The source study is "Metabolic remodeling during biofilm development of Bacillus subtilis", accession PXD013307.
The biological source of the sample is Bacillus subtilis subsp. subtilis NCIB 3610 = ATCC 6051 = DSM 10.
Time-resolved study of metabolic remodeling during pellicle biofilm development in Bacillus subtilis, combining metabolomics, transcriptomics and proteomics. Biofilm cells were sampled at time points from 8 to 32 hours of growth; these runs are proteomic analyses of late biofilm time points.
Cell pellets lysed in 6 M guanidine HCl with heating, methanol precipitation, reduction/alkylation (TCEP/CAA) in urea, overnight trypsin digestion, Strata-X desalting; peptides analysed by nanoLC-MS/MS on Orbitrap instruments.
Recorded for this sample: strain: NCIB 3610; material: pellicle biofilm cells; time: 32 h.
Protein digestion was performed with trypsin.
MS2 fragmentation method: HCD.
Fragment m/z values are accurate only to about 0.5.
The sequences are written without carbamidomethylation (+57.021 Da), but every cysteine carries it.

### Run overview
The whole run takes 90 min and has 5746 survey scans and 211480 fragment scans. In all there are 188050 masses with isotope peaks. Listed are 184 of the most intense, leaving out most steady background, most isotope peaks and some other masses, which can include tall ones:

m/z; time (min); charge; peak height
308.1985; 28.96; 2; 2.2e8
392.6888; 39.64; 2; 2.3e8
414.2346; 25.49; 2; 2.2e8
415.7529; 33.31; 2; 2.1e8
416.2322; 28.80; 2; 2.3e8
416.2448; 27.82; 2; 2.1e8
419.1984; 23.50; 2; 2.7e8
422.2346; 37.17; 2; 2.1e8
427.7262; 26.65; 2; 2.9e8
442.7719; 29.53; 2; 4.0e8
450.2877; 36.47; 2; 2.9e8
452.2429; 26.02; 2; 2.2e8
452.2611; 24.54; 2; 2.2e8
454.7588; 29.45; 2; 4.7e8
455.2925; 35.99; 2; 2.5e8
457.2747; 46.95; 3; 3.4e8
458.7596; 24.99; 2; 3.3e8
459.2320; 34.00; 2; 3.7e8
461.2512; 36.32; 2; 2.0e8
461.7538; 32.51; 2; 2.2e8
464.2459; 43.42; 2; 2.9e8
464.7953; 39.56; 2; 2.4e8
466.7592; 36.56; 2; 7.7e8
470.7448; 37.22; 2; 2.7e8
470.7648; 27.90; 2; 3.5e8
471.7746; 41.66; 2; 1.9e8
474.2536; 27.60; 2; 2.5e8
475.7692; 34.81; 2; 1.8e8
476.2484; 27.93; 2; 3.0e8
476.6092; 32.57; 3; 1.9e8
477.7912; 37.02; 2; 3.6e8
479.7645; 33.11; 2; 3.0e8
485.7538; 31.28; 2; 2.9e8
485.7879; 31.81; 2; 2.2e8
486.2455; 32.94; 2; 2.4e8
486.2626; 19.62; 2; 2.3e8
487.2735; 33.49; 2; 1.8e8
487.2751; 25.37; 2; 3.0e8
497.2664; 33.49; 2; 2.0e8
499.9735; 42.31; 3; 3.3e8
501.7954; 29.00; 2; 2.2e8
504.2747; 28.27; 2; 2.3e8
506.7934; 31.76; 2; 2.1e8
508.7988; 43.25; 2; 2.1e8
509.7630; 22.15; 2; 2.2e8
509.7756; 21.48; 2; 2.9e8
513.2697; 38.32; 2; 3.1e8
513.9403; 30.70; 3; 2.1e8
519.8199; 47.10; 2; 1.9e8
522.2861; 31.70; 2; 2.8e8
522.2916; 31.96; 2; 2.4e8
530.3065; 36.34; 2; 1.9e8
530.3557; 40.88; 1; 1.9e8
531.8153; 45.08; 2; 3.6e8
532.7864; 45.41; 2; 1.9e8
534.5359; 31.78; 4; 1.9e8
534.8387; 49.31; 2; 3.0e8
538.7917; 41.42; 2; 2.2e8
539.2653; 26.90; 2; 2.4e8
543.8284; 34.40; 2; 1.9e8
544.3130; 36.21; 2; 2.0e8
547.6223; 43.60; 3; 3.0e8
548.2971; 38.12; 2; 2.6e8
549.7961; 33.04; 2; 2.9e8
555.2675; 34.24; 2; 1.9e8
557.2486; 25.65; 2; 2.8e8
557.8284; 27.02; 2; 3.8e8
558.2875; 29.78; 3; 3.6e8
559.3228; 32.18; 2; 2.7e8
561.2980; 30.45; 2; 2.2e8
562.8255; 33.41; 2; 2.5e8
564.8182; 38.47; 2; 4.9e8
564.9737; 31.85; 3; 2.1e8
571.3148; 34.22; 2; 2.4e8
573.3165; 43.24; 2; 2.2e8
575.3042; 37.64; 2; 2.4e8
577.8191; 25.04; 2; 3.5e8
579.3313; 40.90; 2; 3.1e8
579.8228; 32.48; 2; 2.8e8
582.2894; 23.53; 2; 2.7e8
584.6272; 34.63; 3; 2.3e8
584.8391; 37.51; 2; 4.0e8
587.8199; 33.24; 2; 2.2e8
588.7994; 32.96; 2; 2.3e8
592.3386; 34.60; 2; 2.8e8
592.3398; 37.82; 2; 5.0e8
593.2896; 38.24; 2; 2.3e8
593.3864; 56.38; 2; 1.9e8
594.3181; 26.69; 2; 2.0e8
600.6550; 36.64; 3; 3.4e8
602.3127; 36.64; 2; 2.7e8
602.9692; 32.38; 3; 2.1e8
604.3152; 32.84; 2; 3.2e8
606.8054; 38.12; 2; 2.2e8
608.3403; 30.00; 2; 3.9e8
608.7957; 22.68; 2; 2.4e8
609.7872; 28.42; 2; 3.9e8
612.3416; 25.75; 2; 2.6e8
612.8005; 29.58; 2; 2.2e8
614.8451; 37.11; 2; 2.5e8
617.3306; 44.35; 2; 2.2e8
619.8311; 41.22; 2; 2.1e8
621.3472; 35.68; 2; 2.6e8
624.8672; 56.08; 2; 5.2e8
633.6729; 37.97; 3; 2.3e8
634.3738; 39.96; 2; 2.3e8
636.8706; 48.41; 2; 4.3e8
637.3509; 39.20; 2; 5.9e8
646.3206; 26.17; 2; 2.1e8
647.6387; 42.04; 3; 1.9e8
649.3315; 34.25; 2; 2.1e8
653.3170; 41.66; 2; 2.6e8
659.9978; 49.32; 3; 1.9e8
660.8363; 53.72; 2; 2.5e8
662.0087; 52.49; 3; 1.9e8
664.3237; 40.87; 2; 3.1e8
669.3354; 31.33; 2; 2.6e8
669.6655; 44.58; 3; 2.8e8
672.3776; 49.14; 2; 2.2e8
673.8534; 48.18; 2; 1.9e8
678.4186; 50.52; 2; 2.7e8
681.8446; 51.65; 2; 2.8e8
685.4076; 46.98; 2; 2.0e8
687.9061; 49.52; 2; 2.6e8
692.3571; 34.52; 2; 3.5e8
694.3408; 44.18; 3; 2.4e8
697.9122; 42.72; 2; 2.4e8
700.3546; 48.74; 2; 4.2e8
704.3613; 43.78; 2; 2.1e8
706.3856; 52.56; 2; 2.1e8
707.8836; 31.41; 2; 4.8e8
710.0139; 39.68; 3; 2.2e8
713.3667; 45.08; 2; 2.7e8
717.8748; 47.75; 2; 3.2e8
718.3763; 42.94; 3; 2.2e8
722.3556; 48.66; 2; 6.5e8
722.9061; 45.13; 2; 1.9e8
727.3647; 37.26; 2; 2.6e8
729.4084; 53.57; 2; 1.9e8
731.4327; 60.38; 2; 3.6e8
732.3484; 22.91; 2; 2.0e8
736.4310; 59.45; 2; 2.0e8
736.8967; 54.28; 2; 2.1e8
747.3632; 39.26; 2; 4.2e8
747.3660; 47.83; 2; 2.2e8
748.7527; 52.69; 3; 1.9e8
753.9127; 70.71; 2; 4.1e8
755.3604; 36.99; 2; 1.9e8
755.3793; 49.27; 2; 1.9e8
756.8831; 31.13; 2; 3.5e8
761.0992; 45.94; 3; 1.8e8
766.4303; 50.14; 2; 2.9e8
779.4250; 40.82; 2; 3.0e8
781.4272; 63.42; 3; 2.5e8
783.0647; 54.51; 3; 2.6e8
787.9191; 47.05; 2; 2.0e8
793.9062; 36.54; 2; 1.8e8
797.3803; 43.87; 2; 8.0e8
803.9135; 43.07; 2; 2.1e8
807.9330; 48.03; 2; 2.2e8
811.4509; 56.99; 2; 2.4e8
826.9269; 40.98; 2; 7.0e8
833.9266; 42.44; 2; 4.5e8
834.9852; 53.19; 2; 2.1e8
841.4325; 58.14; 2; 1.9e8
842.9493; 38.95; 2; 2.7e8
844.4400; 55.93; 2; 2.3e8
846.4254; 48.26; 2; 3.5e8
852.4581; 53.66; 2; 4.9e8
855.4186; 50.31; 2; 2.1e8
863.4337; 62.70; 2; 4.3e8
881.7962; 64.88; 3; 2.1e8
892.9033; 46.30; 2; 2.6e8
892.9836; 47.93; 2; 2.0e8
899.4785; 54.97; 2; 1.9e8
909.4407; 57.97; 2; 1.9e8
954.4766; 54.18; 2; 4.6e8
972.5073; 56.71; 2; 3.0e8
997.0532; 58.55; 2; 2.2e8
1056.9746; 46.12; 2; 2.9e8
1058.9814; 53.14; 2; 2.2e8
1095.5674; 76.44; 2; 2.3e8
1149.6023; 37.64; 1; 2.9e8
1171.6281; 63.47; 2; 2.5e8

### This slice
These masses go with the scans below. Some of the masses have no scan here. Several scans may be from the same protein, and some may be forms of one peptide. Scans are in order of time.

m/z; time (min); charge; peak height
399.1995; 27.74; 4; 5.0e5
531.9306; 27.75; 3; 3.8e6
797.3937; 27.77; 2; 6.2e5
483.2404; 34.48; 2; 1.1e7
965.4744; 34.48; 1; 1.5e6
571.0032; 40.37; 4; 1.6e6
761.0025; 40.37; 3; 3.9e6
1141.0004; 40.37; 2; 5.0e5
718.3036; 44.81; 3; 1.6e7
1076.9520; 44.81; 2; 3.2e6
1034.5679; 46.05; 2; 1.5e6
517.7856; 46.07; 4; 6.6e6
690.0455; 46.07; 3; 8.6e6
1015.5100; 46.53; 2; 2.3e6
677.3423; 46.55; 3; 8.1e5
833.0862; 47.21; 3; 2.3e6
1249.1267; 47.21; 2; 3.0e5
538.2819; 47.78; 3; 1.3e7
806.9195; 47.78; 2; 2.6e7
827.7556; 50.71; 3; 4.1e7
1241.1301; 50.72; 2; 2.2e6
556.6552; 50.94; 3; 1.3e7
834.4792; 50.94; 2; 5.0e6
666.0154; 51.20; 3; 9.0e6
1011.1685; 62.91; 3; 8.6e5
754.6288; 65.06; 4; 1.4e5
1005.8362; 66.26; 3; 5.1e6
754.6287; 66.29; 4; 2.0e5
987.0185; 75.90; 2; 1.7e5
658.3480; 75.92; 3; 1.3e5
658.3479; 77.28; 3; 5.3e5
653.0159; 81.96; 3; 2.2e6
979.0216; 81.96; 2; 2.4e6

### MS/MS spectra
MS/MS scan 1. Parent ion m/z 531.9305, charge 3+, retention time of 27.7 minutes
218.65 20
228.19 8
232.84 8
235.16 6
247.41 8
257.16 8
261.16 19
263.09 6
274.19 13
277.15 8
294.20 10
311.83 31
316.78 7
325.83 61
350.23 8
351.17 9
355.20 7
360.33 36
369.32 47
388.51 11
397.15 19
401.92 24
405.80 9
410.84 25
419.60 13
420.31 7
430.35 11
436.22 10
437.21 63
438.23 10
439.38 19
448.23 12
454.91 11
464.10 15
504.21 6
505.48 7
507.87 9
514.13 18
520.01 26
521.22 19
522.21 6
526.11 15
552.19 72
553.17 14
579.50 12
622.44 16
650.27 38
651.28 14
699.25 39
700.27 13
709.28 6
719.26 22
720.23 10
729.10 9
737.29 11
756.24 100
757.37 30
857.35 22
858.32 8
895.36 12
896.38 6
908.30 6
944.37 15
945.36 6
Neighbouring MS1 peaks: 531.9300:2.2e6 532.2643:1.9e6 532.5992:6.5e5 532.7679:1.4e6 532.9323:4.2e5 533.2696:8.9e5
Proposed sequence: HRGIGESTGFDYVR
Conf.: 99%
Alternatives: n/a
Assigned peaks:
- 232.84: b4 2+
- 261.16: b5 2+
- 274.19: y2
- 294.20: b2
- 325.83: b6 2+
- 350.23: y5 2+
- 351.17: b3
- 360.33: b7-H2O 2+
- 369.32: b7 2+
- 410.84: b8-H2O 2+
- 419.60: b8 2+
- 436.22: a4
- 437.21: y3
- 438.23: y3 iso1
- 448.23: b9 2+
- 504.21: b5-NH3
- 526.11: p-H2O 3+
- 552.19: y4
- 553.17: y4 iso1
- 579.50: b11 2+
- 622.44: y11 2+
- 650.27: b6
- 651.28: b6 iso1
- 699.25: y5
- 700.27: y5 iso1
- 719.26: b7-H2O
- 720.23: b7-H2O iso1
- 729.10: y13 2+
- 737.29: b7
- 756.24: y6
- 757.37: y6 iso1
- 857.35: y7
- 858.32: y7 iso1
- 895.36: b9
- 896.38: b9 iso1
- 944.37: y8
- 945.36: y8 iso1

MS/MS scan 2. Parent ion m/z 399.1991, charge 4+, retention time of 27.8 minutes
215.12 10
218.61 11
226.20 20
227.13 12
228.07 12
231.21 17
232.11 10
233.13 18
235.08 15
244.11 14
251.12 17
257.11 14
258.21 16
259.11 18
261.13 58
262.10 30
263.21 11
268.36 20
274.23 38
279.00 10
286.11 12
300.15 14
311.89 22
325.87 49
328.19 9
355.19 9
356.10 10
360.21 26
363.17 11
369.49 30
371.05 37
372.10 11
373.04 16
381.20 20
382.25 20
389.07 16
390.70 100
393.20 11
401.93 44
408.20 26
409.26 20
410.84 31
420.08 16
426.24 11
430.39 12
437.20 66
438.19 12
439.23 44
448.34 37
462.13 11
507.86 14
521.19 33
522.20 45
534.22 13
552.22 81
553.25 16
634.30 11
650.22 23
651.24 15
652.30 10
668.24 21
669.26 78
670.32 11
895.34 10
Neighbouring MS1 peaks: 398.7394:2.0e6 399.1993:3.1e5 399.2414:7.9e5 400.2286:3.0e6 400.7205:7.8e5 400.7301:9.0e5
The same neutral mass as scan 1, in a different charge state and at about the same time. Shared peaks include scan 1's b6, b6 2+, b7 2+, b9, b9 2+, y2, y3 and y4.
Proposed sequence: HRGIGESTGFDYVR
Conf.: 99%
Alternatives: n/a
Assigned peaks:
- 257.11: y2-NH3
- 261.13: b5 2+
- 274.23: y2
- 325.87: b6 2+
- 369.49: b7 2+
- 410.84: b8-H2O 2+
- 437.20: y3
- 438.19: y3 iso1
- 448.34: b9 2+
- 521.19: b5
- 522.20: b10 2+
- 534.22: y4-H2O
- 552.22: y4
- 553.25: y4 iso1
- 650.22: b6
- 895.34: b9

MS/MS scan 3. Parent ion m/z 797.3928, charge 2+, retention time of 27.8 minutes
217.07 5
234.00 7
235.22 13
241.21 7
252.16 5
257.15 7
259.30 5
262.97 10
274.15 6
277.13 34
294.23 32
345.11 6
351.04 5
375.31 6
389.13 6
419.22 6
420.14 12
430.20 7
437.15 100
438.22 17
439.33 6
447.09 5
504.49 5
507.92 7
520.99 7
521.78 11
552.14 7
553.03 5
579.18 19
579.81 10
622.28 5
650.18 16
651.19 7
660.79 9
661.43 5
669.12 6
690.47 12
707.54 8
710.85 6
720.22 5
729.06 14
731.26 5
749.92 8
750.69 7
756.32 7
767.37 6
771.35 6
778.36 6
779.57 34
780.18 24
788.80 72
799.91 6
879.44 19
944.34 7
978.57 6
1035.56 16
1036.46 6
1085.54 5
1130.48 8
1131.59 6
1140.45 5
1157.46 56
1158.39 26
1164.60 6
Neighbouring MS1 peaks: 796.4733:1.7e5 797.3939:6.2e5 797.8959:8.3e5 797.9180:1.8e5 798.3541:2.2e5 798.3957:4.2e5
Same neutral mass as scan 1, in a different charge state and at about the same time. Recurring here: scan 1's b6, b11 2+, y2, y3, y4, y6, y8 and y13 2+.
Proposed sequence: HRGIGESTGFDYVR
Conf.: 99%
Alternatives: n/a
Assigned peaks:
- 257.15: y2-NH3
- 274.15: y2
- 277.13: b2-NH3
- 294.23: b2
- 351.04: b3
- 419.22: y3-H2O
- 420.14: y3-NH3 or y7-H2O 2+
- 437.15: y3
- 438.22: y3 iso1
- 447.09: b4-NH3
- 521.78: b10 2+
- 552.14: y4
- 579.18: b11 2+
- 650.18: b6
- 651.19: b6 iso1
- 660.79: b12 2+
- 729.06: y13 2+
- 756.32: y6
- 788.80: p-H2O 2+
- 944.34: y8
- 1130.48: y10
- 1131.59: y10 iso1
- 1140.45: b11-NH3
- 1157.46: b11
- 1158.39: b11 iso1

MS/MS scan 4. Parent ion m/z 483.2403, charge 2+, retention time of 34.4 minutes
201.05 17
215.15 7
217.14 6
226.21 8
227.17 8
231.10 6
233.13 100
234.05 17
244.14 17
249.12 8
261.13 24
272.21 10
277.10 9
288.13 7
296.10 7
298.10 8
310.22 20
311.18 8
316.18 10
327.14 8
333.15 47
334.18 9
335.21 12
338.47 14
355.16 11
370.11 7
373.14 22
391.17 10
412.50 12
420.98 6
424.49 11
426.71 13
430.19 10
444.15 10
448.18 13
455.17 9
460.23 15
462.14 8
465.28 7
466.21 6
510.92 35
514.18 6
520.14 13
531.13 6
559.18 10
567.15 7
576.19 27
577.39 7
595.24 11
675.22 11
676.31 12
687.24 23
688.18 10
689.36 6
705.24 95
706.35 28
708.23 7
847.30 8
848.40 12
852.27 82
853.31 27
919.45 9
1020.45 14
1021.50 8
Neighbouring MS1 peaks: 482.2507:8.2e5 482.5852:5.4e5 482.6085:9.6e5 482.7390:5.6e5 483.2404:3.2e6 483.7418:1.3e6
Proposed sequence: LFENEWK
Conf.: 90%
Alternatives: n/a
Assigned peaks:
- 233.13: a2
- 261.13: b2
- 333.15: y2
- 426.71: y6 2+
- 444.15: y3-H2O
- 462.14: y3
- 559.18: y4-NH3
- 576.19: y4
- 577.39: y4 iso1
- 687.24: y5-H2O
- 705.24: y5
- 706.35: y5 iso1
- 852.27: y6
- 853.31: y6 iso1

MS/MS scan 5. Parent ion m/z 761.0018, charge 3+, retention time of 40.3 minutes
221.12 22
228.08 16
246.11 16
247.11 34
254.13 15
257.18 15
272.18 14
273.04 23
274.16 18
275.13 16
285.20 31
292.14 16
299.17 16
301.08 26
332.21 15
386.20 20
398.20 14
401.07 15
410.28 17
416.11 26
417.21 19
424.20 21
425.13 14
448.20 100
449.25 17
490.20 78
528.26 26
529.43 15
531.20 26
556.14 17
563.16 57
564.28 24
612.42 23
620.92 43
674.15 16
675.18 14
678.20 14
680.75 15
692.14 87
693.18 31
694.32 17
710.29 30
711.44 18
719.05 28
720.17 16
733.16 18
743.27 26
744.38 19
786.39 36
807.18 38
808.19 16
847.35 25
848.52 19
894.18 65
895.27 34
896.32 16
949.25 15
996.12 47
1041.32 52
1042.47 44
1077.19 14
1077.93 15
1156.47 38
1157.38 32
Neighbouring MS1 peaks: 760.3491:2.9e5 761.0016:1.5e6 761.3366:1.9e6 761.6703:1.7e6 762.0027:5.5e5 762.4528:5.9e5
Proposed sequence: KYGLTFHYDDFSDEDCLR
Conf.: 99%
Alternatives: n/a
Assigned peaks:
- 292.14: b2
- 424.20: b7 2+
- 448.20: y3
- 449.25: y3 iso1
- 563.16: y4 or b5
- 620.92: b10 2+
- 674.15: y5-H2O
- 692.14: y5
- 693.18: y5 iso1
- 710.29: b6
- 711.44: b6 iso1
- 786.39: y12 2+
- 807.18: y6
- 808.19: y6 iso1
- 847.35: b7
- 894.18: y7
- 895.27: y7 iso1
- 1041.32: y8
- 1077.19: y17 2+
- 1156.47: y9
- 1157.38: y9 iso1

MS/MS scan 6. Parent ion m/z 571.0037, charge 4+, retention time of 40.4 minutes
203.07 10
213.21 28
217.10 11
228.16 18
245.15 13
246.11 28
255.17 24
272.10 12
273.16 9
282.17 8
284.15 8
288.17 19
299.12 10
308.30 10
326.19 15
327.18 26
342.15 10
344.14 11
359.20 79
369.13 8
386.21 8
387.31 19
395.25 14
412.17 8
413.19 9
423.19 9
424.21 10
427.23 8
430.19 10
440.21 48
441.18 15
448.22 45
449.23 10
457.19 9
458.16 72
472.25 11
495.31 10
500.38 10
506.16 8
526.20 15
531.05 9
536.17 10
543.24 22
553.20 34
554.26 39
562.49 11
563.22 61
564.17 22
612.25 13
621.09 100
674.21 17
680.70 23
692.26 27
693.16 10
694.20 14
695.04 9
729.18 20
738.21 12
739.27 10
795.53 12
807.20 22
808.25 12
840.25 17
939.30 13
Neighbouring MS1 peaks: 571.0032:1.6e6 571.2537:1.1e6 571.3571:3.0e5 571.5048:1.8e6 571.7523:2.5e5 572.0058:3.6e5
The same neutral mass as scan 5, at another charge and at about the same time. Recurring here: scan 5's b7 2+, b10 2+, y3, y5 and y6.
Proposed sequence: KYGLTFHYDDFSDEDCLR
Conf.: 99%
Alternatives: n/a
Assigned peaks:
- 282.17: b5 2+ or y4 2+
- 288.17: y2
- 424.21: b7 2+
- 430.19: y3-H2O
- 448.22: y3
- 449.23: y3 iso1
- 554.26: b9-H2O 2+
- 563.22: y4
- 564.17: y4 iso1
- 621.09: b10 2+
- 692.26: y5
- 693.16: y5 iso1
- 694.20: b11 2+
- 795.53: b13 2+
- 807.20: y6
- 808.25: y6 iso1

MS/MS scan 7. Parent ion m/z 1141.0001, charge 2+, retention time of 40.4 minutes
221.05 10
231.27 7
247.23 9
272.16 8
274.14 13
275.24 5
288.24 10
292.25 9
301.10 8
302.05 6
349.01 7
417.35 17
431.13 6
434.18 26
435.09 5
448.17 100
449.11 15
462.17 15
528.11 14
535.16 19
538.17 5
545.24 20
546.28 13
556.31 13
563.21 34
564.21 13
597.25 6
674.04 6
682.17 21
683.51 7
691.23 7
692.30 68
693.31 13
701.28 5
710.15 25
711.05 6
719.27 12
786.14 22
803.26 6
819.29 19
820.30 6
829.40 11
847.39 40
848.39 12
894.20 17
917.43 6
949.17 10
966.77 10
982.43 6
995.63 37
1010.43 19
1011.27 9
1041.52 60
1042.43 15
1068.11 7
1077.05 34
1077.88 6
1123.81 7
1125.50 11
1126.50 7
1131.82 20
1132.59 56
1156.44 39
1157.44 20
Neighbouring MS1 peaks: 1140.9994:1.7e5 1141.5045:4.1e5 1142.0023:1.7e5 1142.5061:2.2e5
Same neutral mass as scan 6, at another charge and at about the same time. The peaks in common include that scan's y2, y3, y4 and y5.
Proposed sequence: KYGLTFHYDDFSDEDCLR
Conf.: 99%
Alternatives: n/a
Assigned peaks:
- 274.14: b2-H2O
- 288.24: y2
- 292.25: b2
- 349.01: b3
- 431.13: y3-NH3
- 434.18: a4
- 448.17: y3
- 449.11: y3 iso1
- 462.17: b4
- 545.24: b5-H2O or y4-H2O
- 563.21: y4
- 564.21: y4 iso1
- 692.30: y5
- 829.40: b7-H2O
- 847.39: b7
- 848.39: b7 iso1
- 894.20: y7
- 917.43: b15 2+
- 966.77: y15 2+
- 982.43: a8
- 995.63: y16 2+
- 1010.43: b8
- 1011.27: b8 iso1
- 1041.52: y8
- 1042.43: y8 iso1
- 1077.05: y17 2+
- 1125.50: b9
- 1126.50: b9 iso1
- 1131.82: p-H2O 2+
- 1156.44: y9
- 1157.44: y9 iso1

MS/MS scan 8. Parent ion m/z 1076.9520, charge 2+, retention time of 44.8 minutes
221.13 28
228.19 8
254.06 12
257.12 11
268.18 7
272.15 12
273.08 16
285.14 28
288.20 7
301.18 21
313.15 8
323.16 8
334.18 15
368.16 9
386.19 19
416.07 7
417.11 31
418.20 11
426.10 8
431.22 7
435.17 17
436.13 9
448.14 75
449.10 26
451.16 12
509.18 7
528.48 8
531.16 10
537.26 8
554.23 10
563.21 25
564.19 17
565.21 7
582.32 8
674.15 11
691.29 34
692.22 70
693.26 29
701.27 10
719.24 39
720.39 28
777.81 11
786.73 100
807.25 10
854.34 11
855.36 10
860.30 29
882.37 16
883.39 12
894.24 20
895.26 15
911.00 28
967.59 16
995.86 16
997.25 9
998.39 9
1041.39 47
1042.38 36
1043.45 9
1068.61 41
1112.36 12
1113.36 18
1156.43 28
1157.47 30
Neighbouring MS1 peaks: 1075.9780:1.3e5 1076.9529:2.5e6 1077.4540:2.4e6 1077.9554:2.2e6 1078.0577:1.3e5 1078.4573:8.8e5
Compared with scan 5, this peptide measures about 128.09 Da lighter. Shared peaks include scan 5's y3, y5, y6, y7, y8 and y9. Moved by the same mass: that scan's b6 to 582.32 (b5 here), b7 to 719.24 (b6 here).
Proposed sequence: YGLTFHYDDFSDEDCLR
Conf.: 99%
Alternatives: n/a
Assigned peaks:
- 221.13: b2
- 288.20: y2
- 334.18: b3
- 417.11: b4-H2O
- 418.20: b4-H2O iso1
- 431.22: y3-NH3
- 435.17: b4
- 448.14: y3
- 449.10: y3 iso1
- 554.23: a5
- 563.21: y4
- 582.32: b5
- 691.29: a6
- 692.22: y5
- 693.26: y5 iso1
- 701.27: b6-H2O
- 719.24: b6
- 786.73: y12 2+ or b13-H2O 2+
- 807.25: y6
- 854.34: a7
- 882.37: b7
- 894.24: y7
- 895.26: y7 iso1
- 997.25: b8
- 1041.39: y8
- 1042.38: y8 iso1
- 1112.36: b9
- 1156.43: y9

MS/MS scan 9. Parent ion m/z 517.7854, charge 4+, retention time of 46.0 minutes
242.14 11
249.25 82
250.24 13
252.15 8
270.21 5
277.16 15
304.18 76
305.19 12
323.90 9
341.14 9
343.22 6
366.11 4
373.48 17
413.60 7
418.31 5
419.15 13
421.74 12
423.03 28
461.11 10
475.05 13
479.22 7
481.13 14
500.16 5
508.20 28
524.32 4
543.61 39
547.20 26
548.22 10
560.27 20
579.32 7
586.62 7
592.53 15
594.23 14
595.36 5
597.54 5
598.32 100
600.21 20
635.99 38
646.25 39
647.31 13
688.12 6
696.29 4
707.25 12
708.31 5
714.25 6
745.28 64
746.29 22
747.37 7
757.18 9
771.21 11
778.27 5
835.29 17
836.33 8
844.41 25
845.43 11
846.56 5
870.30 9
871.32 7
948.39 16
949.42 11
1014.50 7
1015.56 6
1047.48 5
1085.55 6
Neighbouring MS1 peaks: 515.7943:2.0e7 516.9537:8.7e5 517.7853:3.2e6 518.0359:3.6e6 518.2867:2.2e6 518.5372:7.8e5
Proposed sequence: YLGGHNDLLAGLVVVKDER
Conf.: 99%
Alternatives: n/a
Assigned peaks:
- 277.16: b2
- 304.18: y2
- 323.90: y5 2+
- 419.15: y3
- 479.22: y8 2+
- 500.16: a5
- 543.61: y10 2+
- 547.20: y4
- 548.22: y4 iso1
- 598.32: y17 3+
- 600.21: y11 2+
- 635.99: y18 3+
- 646.25: y5
- 647.31: y5 iso1
- 745.28: y6
- 746.29: y6 iso1
- 757.18: b7
- 771.21: y14 2+
- 844.41: y7
- 845.43: y7 iso1
- 870.30: b8
- 1014.50: y9
- 1085.55: y10

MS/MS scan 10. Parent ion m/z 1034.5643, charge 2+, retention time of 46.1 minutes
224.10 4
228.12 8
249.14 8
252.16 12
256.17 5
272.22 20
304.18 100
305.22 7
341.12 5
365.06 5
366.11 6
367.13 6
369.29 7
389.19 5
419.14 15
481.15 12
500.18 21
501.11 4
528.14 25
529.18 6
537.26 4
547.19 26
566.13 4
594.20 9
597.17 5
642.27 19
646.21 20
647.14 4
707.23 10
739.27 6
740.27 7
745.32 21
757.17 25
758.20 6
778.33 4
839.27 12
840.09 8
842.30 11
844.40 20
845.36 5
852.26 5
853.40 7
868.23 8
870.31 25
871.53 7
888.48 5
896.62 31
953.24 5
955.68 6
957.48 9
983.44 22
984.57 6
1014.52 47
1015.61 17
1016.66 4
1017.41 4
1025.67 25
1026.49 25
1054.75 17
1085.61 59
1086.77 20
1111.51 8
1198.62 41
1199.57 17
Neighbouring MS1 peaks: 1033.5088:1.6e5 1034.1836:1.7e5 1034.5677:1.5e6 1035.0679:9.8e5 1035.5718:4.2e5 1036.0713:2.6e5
Same neutral mass as scan 9, in a different charge state and at about the same time. The peaks in common include scan 9's y2, y3, y4, y5, y6, y7, y9 and y10.
Proposed sequence: YLGGHNDLLAGLVVVKDER
Conf.: 99%
Alternatives: n/a
Assigned peaks:
- 249.14: a2
- 304.18: y2
- 419.14: y3
- 500.18: a5
- 528.14: b5
- 547.19: y4
- 642.27: b6
- 646.21: y5
- 647.14: y5 iso1
- 739.27: b7-H2O
- 740.27: b7-NH3
- 745.32: y6
- 757.17: b7
- 758.20: b7 iso1
- 842.30: a8
- 844.40: y7
- 845.36: y7 iso1
- 852.26: b8-H2O
- 853.40: b8-NH3
- 868.23: y16 2+
- 870.31: b8
- 896.62: y17 2+
- 957.48: y8
- 983.44: b9
- 984.57: b9 iso1
- 1014.52: y9
- 1015.61: y9 iso1
- 1025.67: p-H2O 2+
- 1085.61: y10
- 1086.77: y10 iso1
- 1111.51: b11
- 1198.62: y11
- 1199.57: y11 iso1

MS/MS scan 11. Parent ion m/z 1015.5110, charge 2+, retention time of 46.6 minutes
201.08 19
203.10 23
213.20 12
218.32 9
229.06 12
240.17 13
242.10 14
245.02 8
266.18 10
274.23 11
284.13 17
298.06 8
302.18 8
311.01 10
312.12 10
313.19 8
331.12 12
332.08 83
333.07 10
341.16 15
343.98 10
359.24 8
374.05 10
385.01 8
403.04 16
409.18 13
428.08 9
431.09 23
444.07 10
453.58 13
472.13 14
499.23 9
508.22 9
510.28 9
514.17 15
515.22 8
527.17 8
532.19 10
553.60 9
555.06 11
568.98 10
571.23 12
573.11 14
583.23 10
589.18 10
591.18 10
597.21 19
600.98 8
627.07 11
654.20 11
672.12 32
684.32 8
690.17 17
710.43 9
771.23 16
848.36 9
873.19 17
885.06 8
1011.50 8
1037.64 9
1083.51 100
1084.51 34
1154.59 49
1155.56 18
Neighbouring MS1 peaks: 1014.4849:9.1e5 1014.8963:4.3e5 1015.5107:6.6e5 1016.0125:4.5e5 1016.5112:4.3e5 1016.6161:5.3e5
Proposed sequence: SDEVTGTVSAPIYLSTAYR
Conf.: 99%
Alternatives: n/a
Assigned peaks:
- 203.10: b2
- 332.08: b3
- 403.04: a4
- 409.18: y3
- 431.09: b4
- 510.28: y4
- 514.17: b5-H2O
- 532.19: b5
- 571.23: b6-H2O
- 589.18: b6
- 597.21: y5
- 672.12: b7-H2O
- 690.17: b7
- 710.43: y6
- 771.23: b8-H2O
- 848.36: a9
- 1083.51: y9
- 1084.51: y9 iso1
- 1154.59: y10
- 1155.56: y10 iso1

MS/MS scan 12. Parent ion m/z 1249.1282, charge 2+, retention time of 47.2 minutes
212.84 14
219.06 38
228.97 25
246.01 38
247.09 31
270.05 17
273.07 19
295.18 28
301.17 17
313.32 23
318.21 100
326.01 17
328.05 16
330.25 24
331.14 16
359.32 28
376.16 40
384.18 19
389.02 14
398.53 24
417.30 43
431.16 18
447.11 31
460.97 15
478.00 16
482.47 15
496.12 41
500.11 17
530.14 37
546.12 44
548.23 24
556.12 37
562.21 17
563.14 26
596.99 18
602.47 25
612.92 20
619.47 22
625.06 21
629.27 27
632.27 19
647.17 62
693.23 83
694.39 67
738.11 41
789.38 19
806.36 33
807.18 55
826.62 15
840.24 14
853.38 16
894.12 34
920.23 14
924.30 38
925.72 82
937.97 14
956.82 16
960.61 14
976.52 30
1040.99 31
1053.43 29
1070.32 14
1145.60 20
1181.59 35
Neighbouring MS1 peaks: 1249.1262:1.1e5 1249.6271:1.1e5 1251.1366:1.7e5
Proposed sequence: AVFVETPTNPLM[+15.9949]QEADIEHIAR
Conf.: 99%
Alternatives: n/a
Assigned peaks:
- 228.97: y2-NH3
- 246.01: y2
- 389.02: a4
- 496.12: y4
- 546.12: b5
- 625.06: y5
- 629.27: b6-H2O
- 647.17: b6
- 853.38: y7
- 924.30: y8
- 925.72: y16 2+
- 976.52: y17 2+
- 1040.99: y18 2+
- 1053.43: y9
- 1181.59: y10

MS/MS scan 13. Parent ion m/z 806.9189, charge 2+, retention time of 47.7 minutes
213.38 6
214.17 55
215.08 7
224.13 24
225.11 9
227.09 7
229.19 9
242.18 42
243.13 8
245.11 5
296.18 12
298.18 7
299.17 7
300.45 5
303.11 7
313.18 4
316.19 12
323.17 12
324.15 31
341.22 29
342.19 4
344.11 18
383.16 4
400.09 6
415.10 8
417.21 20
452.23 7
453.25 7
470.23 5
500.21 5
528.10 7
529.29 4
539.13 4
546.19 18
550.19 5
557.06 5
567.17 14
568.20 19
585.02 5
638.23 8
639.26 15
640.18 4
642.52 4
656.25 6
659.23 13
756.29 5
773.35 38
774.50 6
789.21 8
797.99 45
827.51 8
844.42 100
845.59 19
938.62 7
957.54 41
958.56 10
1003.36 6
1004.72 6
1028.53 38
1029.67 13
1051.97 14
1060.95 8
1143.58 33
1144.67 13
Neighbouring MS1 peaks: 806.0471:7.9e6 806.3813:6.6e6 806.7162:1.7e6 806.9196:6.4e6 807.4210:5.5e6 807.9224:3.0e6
Proposed sequence: QLVEDAIANLENGAR
Conf.: 99%
Alternatives: n/a
Assigned peaks:
- 214.17: a2
- 224.13: b2-H2O
- 229.19: y2-NH3
- 242.18: b2
- 303.11: y3
- 313.18: a3
- 323.17: b3-H2O
- 324.15: b3-NH3
- 341.22: b3
- 400.09: y4-NH3
- 417.21: y4
- 452.23: b4-H2O
- 453.25: b4-NH3
- 470.23: b4
- 546.19: y5
- 567.17: b5-H2O
- 568.20: b5-NH3
- 638.23: b6-H2O
- 639.26: b6-NH3
- 640.18: b6-NH3 iso1
- 656.25: b6
- 659.23: y6
- 756.29: y7-NH3
- 773.35: y7
- 774.50: y7 iso1
- 797.99: p-H2O 2+
- 844.42: y8
- 845.59: y8 iso1
- 957.54: y9
- 958.56: y9 iso1
- 1028.53: y10
- 1029.67: y10 iso1
- 1143.58: y11
- 1144.67: y11 iso1

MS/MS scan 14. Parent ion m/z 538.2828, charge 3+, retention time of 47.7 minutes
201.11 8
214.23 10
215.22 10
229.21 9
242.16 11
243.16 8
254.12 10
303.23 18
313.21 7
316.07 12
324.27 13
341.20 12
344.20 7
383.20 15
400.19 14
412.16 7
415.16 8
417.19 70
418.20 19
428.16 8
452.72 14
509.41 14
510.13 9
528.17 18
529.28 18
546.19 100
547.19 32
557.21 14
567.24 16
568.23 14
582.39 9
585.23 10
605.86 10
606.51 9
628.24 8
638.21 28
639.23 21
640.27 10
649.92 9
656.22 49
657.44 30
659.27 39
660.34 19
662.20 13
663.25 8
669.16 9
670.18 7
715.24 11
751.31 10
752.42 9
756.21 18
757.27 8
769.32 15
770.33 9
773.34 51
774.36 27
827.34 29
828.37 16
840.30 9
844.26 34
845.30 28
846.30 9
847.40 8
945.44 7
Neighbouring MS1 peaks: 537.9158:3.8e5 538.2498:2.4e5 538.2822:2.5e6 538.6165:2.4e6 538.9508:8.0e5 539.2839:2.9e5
The same neutral mass as scan 13, in a different charge state and at about the same time. Recurring here: scan 13's b3, b6, y3, y4, y5, y6, y7 and y8.
Proposed sequence: QLVEDAIANLENGAR
Conf.: 99%
Alternatives: n/a
Assigned peaks:
- 242.16: b2
- 303.23: y3
- 313.21: a3
- 341.20: b3
- 417.19: y4
- 418.20: y4 iso1
- 528.17: y5-H2O
- 546.19: y5
- 547.19: y5 iso1
- 557.21: a5
- 567.24: b5-H2O
- 585.23: b5
- 638.21: b6-H2O
- 656.22: b6
- 659.27: y6
- 660.34: y6 iso1
- 751.31: b7-H2O
- 769.32: b7
- 770.33: b7 iso1
- 773.34: y7
- 774.36: y7 iso1
- 827.34: y8-NH3
- 828.37: y8-NH3 iso1
- 840.30: b8
- 844.26: y8

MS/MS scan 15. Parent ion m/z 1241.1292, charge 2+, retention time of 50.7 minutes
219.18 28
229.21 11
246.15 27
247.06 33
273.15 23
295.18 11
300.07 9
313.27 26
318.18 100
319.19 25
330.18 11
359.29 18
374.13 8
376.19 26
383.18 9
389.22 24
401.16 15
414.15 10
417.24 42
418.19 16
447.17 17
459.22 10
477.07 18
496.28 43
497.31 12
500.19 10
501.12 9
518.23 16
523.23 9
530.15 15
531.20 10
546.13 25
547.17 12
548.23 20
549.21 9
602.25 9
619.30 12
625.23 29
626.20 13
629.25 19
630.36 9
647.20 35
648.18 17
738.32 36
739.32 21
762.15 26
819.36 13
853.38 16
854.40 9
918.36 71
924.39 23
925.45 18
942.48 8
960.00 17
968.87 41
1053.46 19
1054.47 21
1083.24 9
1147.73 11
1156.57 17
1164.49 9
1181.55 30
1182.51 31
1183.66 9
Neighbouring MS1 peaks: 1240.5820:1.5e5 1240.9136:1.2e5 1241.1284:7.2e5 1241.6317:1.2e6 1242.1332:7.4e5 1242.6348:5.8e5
Relative to scan 12, this peptide measures about 16.00 Da lighter. Recurring here: that scan's b6, y2, y4, y5, y7, y8, y9 and y10. Shifted by that mass, divided by the ion's charge: that scan's y17 2+ to 968.87.
Proposed sequence: AVFVETPTNPLMQEADIEHIAR
Conf.: 99%
Alternatives: n/a
Assigned peaks:
- 246.15: y2
- 300.07: b3-H2O
- 318.18: b3
- 359.29: y3
- 389.22: a4
- 417.24: b4
- 418.19: b4 iso1
- 496.28: y4
- 497.31: y4 iso1
- 518.23: a5
- 546.13: b5
- 619.30: a6
- 625.23: y5
- 626.20: y5 iso1
- 629.25: b6-H2O
- 630.36: b6-H2O iso1
- 647.20: b6
- 648.18: b6 iso1
- 738.32: y6
- 739.32: y6 iso1
- 853.38: y7
- 854.40: y7 iso1
- 918.36: y16 2+
- 924.39: y8
- 942.48: b9-NH3
- 968.87: y17 2+
- 1053.46: y9
- 1164.49: y10-NH3
- 1181.55: y10

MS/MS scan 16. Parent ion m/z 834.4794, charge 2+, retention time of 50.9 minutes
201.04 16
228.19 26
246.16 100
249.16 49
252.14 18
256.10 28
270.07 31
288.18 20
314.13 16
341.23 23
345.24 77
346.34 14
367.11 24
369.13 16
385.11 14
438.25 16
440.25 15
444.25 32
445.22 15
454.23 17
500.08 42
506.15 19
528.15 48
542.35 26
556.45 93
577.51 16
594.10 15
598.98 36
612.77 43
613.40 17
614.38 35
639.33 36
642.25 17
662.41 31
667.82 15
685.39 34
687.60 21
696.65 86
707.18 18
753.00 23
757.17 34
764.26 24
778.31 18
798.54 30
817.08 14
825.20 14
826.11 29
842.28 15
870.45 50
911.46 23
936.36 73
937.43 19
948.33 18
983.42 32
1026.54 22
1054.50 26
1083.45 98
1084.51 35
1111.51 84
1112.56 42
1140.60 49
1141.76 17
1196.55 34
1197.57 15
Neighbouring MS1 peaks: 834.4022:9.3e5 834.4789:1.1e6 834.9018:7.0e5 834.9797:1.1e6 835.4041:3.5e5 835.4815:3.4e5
Compared with scan 9, this peptide measures about 400.17 Da lighter. Recurring here: that scan's b7 and b8. Shifted by that mass: scan 9's y5 to 246.16 (y2 here), y6 to 345.24 (y3 here), y7 to 444.25 (y4 here), y9 to 614.38 (y6 here), y10 to 685.39 (y7 here).
Proposed sequence: YLGGHNDLLAGLVVVK
Conf.: 99%
Alternatives: n/a
Assigned peaks:
- 228.19: y2-H2O
- 246.16: y2
- 249.16: a2
- 345.24: y3
- 444.25: y4
- 528.15: b5
- 556.45: b11 2+
- 612.77: b12 2+
- 614.38: y6
- 639.33: y12 2+
- 642.25: b6
- 662.41: b13 2+
- 667.82: y13 2+
- 685.39: y7
- 696.65: y14 2+
- 753.00: y15 2+
- 757.17: b7
- 798.54: y8
- 870.45: b8
- 911.46: y9
- 983.42: b9
- 1026.54: y10
- 1054.50: b10
- 1111.51: b11
- 1112.56: b11 iso1
- 1140.60: y11
- 1141.76: y11 iso1

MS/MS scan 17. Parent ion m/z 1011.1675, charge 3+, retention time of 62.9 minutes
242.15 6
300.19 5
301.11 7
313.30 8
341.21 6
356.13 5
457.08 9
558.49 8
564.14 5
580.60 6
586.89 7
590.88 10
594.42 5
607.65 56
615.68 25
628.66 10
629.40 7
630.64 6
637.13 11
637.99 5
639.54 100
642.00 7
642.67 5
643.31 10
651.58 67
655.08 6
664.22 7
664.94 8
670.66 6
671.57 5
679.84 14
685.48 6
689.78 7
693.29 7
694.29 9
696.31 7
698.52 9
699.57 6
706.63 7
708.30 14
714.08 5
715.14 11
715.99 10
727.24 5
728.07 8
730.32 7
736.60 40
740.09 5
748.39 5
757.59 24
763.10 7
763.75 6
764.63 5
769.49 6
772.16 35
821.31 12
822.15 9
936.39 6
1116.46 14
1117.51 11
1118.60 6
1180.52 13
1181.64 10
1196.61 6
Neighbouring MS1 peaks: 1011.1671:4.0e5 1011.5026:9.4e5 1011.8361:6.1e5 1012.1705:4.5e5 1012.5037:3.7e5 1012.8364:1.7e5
Proposed sequence: LGEEM[+15.9949]FQHQNAIGAVLPPFDSWLLM[+15.9949]R
Conf.: 90%
Alternatives: n/a
Assigned peaks:
- 300.19: b3
- 590.88: y9 2+
- 615.68: b10 2+
- 639.54: y10 2+
- 651.58: b11 2+
- 708.30: b12 2+
- 736.60: b13 2+
- 772.16: b14 2+
- 821.31: y6 or b15 2+
- 936.39: y7
- 1116.46: b9
- 1117.51: b9 iso1
- 1180.52: y9
- 1181.64: y9 iso1

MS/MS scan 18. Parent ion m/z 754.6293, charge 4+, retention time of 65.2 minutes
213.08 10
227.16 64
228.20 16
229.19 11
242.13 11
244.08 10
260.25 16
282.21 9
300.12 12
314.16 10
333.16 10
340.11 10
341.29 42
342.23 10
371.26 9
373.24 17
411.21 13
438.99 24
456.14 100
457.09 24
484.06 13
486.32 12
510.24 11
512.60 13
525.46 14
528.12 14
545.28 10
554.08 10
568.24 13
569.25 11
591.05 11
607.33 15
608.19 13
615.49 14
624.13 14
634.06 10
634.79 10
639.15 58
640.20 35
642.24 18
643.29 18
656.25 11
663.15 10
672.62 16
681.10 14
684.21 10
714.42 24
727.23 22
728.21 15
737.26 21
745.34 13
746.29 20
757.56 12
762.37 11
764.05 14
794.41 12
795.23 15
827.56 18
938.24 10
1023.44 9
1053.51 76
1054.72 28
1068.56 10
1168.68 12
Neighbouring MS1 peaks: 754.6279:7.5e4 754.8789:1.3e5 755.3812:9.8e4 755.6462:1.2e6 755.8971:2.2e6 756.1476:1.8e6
Against scan 17, the neutral mass is about 15.99 Da lighter. The peaks in common include scan 17's b3 and y10 2+. Moved by the same mass, divided by the ion's charge: scan 17's b11 2+ to 643.29, b14 2+ to 764.05.
Proposed sequence: LGEEMFQHQNAIGAVLPPFDSWLLM[+15.9949]R
Conf.: 90%
Alternatives: n/a
Assigned peaks:
- 282.21: b3-H2O
- 300.12: b3
- 411.21: b4-H2O or y6 2+
- 639.15: y10 2+
- 643.29: b11 2+
- 764.05: b14 2+

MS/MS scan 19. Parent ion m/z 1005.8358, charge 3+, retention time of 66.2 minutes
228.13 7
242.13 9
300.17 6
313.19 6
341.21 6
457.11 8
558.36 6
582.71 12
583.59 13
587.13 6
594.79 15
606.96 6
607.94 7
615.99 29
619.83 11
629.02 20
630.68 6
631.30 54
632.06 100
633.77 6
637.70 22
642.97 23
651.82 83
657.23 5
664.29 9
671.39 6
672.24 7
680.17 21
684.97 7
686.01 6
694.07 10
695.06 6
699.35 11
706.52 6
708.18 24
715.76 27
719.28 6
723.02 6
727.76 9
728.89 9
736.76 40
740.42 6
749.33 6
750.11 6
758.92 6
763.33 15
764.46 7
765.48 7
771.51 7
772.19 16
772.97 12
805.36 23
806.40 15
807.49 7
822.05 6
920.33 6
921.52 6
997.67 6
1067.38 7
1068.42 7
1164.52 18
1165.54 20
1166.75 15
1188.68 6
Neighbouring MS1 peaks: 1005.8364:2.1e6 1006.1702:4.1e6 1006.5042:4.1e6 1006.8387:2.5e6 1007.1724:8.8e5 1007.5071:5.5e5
Compared with scan 17, this peptide measures about 16.00 Da lighter. Recurring here: that scan's b3, b10 2+, b12 2+, b13 2+ and b14 2+. Moved by the same mass, divided by the ion's charge: that scan's y7 to 920.33, y9 to 1164.52, y9 2+ to 582.71, y10 2+ to 631.30.
Proposed sequence: LGEEM[+15.9949]FQHQNAIGAVLPPFDSWLLMR
Conf.: 90%
Alternatives: n/a
Assigned peaks:
- 300.17: b3
- 582.71: y9 2+
- 615.99: b10 2+
- 631.30: y10 2+
- 708.18: b12 2+
- 736.76: b13 2+
- 763.33: b14-NH3 2+ or b14-H2O 2+
- 772.19: b14 2+
- 805.36: y6
- 806.40: y6 iso1
- 920.33: y7
- 1164.52: y9

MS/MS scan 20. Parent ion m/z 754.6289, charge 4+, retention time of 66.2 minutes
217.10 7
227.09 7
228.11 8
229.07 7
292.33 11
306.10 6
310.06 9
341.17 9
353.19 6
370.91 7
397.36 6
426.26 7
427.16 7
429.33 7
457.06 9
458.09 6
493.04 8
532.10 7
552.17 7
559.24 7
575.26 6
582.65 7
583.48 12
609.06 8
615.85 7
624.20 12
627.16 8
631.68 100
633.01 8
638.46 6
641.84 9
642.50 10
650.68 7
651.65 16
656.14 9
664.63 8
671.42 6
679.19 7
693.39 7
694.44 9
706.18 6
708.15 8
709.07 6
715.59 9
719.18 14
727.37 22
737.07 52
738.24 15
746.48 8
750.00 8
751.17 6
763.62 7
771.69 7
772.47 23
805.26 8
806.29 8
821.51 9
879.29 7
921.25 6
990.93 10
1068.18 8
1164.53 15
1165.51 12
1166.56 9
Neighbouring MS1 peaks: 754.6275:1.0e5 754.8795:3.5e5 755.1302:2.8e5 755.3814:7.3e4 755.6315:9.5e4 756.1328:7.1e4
Same neutral mass as scan 19, in a different charge state and at about the same time. Shared peaks include scan 19's b10 2+, b12 2+, y9 and y10 2+.
Proposed sequence: LGEEM[+15.9949]FQHQNAIGAVLPPFDSWLLMR
Conf.: 99%
Alternatives: n/a
Assigned peaks:
- 306.10: y2
- 429.33: b4
- 615.85: b10 2+
- 631.68: y10 2+
- 651.65: b11 2+
- 708.15: b12 2+
- 727.37: b13-H2O 2+
- 821.51: b15 2+
- 1164.53: y9
- 1165.51: y9 iso1

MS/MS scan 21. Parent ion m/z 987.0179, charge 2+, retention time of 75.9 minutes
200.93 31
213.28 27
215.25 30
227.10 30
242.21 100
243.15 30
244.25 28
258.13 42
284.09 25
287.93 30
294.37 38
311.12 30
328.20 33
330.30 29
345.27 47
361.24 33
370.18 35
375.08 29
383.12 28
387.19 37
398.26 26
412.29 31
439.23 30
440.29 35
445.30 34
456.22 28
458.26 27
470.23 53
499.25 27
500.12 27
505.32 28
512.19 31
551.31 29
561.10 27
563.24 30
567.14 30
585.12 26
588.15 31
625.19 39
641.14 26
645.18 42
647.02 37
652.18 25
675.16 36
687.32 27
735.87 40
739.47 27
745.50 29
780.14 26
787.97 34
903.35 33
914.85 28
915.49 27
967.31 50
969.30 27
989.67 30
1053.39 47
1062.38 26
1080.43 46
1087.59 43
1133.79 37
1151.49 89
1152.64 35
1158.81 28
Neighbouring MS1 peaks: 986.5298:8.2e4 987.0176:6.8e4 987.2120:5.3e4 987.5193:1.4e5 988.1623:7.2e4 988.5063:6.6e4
Proposed sequence: GLAFSSGMAAIQTIM[+15.9949]ALFK
Conf.: 90%
Alternatives: n/a
Assigned peaks:
- 242.21: b3
- 458.26: b5-H2O
- 563.24: b6
- 625.19: y5
- 967.31: y8
- 1062.38: y9-H2O
- 1080.43: y9
- 1151.49: y10
- 1152.64: y10 iso1

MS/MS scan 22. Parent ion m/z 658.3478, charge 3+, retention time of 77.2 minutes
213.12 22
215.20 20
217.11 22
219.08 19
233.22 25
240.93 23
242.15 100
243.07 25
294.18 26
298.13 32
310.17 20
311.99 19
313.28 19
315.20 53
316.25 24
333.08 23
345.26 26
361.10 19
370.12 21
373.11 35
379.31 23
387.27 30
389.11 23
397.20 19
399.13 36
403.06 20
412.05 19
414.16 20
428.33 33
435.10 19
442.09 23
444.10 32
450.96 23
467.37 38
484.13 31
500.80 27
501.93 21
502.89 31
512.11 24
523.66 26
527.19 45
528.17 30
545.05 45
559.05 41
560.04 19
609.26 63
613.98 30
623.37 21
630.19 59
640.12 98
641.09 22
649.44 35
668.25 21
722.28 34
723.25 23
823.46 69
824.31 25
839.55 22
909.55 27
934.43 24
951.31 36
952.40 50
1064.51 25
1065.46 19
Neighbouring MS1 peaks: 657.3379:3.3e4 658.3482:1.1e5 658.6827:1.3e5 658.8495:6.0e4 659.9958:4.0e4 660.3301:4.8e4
Proposed sequence: GLAFSSGM[+15.9949]AAIQTIMALFK
Conf.: 90%
Alternatives: n/a
Assigned peaks:
- 242.15: b3
- 294.18: y2
- 389.11: b4
- 502.89: b11-H2O 2+
- 512.11: b11 2+
- 609.26: y5
- 722.28: y6
- 823.46: y7
- 824.31: y7 iso1
- 909.55: b10
- 934.43: y8-NH3
- 951.31: y8
- 1064.51: y9
- 1065.46: y9 iso1

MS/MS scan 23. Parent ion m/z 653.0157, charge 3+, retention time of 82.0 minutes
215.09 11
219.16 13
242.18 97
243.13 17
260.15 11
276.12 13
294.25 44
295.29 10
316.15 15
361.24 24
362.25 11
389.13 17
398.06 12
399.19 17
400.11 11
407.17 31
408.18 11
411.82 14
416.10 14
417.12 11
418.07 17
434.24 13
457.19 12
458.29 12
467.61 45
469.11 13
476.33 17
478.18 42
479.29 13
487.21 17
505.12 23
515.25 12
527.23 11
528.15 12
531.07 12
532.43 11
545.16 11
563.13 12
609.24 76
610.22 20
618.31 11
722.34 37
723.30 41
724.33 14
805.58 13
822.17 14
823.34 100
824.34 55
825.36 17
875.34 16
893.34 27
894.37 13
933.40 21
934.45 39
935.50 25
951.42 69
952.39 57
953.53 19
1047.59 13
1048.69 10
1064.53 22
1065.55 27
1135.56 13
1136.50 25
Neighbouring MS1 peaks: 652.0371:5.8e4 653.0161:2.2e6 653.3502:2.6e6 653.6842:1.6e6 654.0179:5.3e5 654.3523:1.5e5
Compared with scan 21, this peptide measures about 16.00 Da lighter. Recurring here: scan 21's b3 and b6. Shifted by that mass: scan 21's y5 to 609.24, y8 to 951.42, y9 to 1064.53, y10 to 1135.56.
Proposed sequence: GLAFSSGMAAIQTIMALFK
Conf.: 99%
Alternatives: n/a
Assigned peaks:
- 242.18: b3
- 276.12: y2-H2O
- 294.25: y2
- 389.13: b4
- 407.17: y3
- 408.18: y3 iso1
- 411.82: b9 2+
- 476.33: y8 2+ or b5
- 478.18: y4
- 479.29: y4 iso1
- 545.16: b6-H2O
- 563.13: b6
- 609.24: y5
- 610.22: y5 iso1
- 618.31: b13 2+
- 722.34: y6
- 723.30: a8
- 823.34: y7
- 824.34: y7 iso1
- 875.34: b10-H2O
- 893.34: b10
- 894.37: b10 iso1
- 933.40: y8-H2O
- 934.45: y8-NH3
- 935.50: y8-NH3 iso1
- 951.42: y8
- 1064.53: y9
- 1135.56: y10

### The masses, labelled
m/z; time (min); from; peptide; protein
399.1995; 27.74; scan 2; HRGIGESTGFDYVR; metI
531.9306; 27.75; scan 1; HRGIGESTGFDYVR; metI
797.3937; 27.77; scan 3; HRGIGESTGFDYVR; metI
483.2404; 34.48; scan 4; LFENEWK; metI
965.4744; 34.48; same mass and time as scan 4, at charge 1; LFENEWK; metI
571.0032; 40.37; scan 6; KYGLTFHYDDFSDEDCLR; metI
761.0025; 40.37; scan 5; KYGLTFHYDDFSDEDCLR; metI
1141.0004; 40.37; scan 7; KYGLTFHYDDFSDEDCLR; metI
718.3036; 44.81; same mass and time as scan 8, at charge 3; YGLTFHYDDFSDEDCLR; metI
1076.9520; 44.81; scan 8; YGLTFHYDDFSDEDCLR; metI
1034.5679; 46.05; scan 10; YLGGHNDLLAGLVVVKDER; metI
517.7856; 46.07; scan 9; YLGGHNDLLAGLVVVKDER; metI
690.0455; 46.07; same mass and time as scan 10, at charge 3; YLGGHNDLLAGLVVVKDER; metI
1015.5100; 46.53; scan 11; SDEVTGTVSAPIYLSTAYR; metI
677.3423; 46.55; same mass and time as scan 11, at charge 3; SDEVTGTVSAPIYLSTAYR; metI
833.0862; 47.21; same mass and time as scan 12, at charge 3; AVFVETPTNPLM[+15.9949]QEADIEHIAR; metI
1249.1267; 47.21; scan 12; AVFVETPTNPLM[+15.9949]QEADIEHIAR; metI
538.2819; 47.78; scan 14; QLVEDAIANLENGAR; metI
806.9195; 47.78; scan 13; QLVEDAIANLENGAR; metI
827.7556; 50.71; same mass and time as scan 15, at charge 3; AVFVETPTNPLMQEADIEHIAR; metI
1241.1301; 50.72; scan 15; AVFVETPTNPLMQEADIEHIAR; metI
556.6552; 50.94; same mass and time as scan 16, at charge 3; YLGGHNDLLAGLVVVK; metI
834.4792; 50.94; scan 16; YLGGHNDLLAGLVVVK; metI
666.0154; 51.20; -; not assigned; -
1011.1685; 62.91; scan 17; LGEEM[+15.9949]FQHQNAIGAVLPPFDSWLLM[+15.9949]R; metI
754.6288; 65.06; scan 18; LGEEMFQHQNAIGAVLPPFDSWLLM[+15.9949]R; metI
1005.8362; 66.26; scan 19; LGEEM[+15.9949]FQHQNAIGAVLPPFDSWLLMR; metI
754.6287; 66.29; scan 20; LGEEM[+15.9949]FQHQNAIGAVLPPFDSWLLMR; metI
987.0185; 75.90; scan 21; GLAFSSGMAAIQTIM[+15.9949]ALFK; metI
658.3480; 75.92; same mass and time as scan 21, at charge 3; GLAFSSGMAAIQTIM[+15.9949]ALFK; metI
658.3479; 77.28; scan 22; GLAFSSGM[+15.9949]AAIQTIMALFK; metI
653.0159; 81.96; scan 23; GLAFSSGMAAIQTIMALFK; metI
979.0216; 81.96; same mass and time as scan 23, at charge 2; GLAFSSGMAAIQTIMALFK; metI

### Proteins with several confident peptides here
- Scans 1, 2, 3, 4, 5, 6, 7, 8, 9, 10, 11, 12, 13, 14, 15, 16, 17, 18, 19, 20, 21, 22 and 23: 11 peptides of Cystathionine gamma-synthase/O-acetylhomoserine (thiol)-lyase (metI, O31631). These scans cover residues 16-48, 55-88, 106-130, 139-160 and 198-242 of its 373 residues.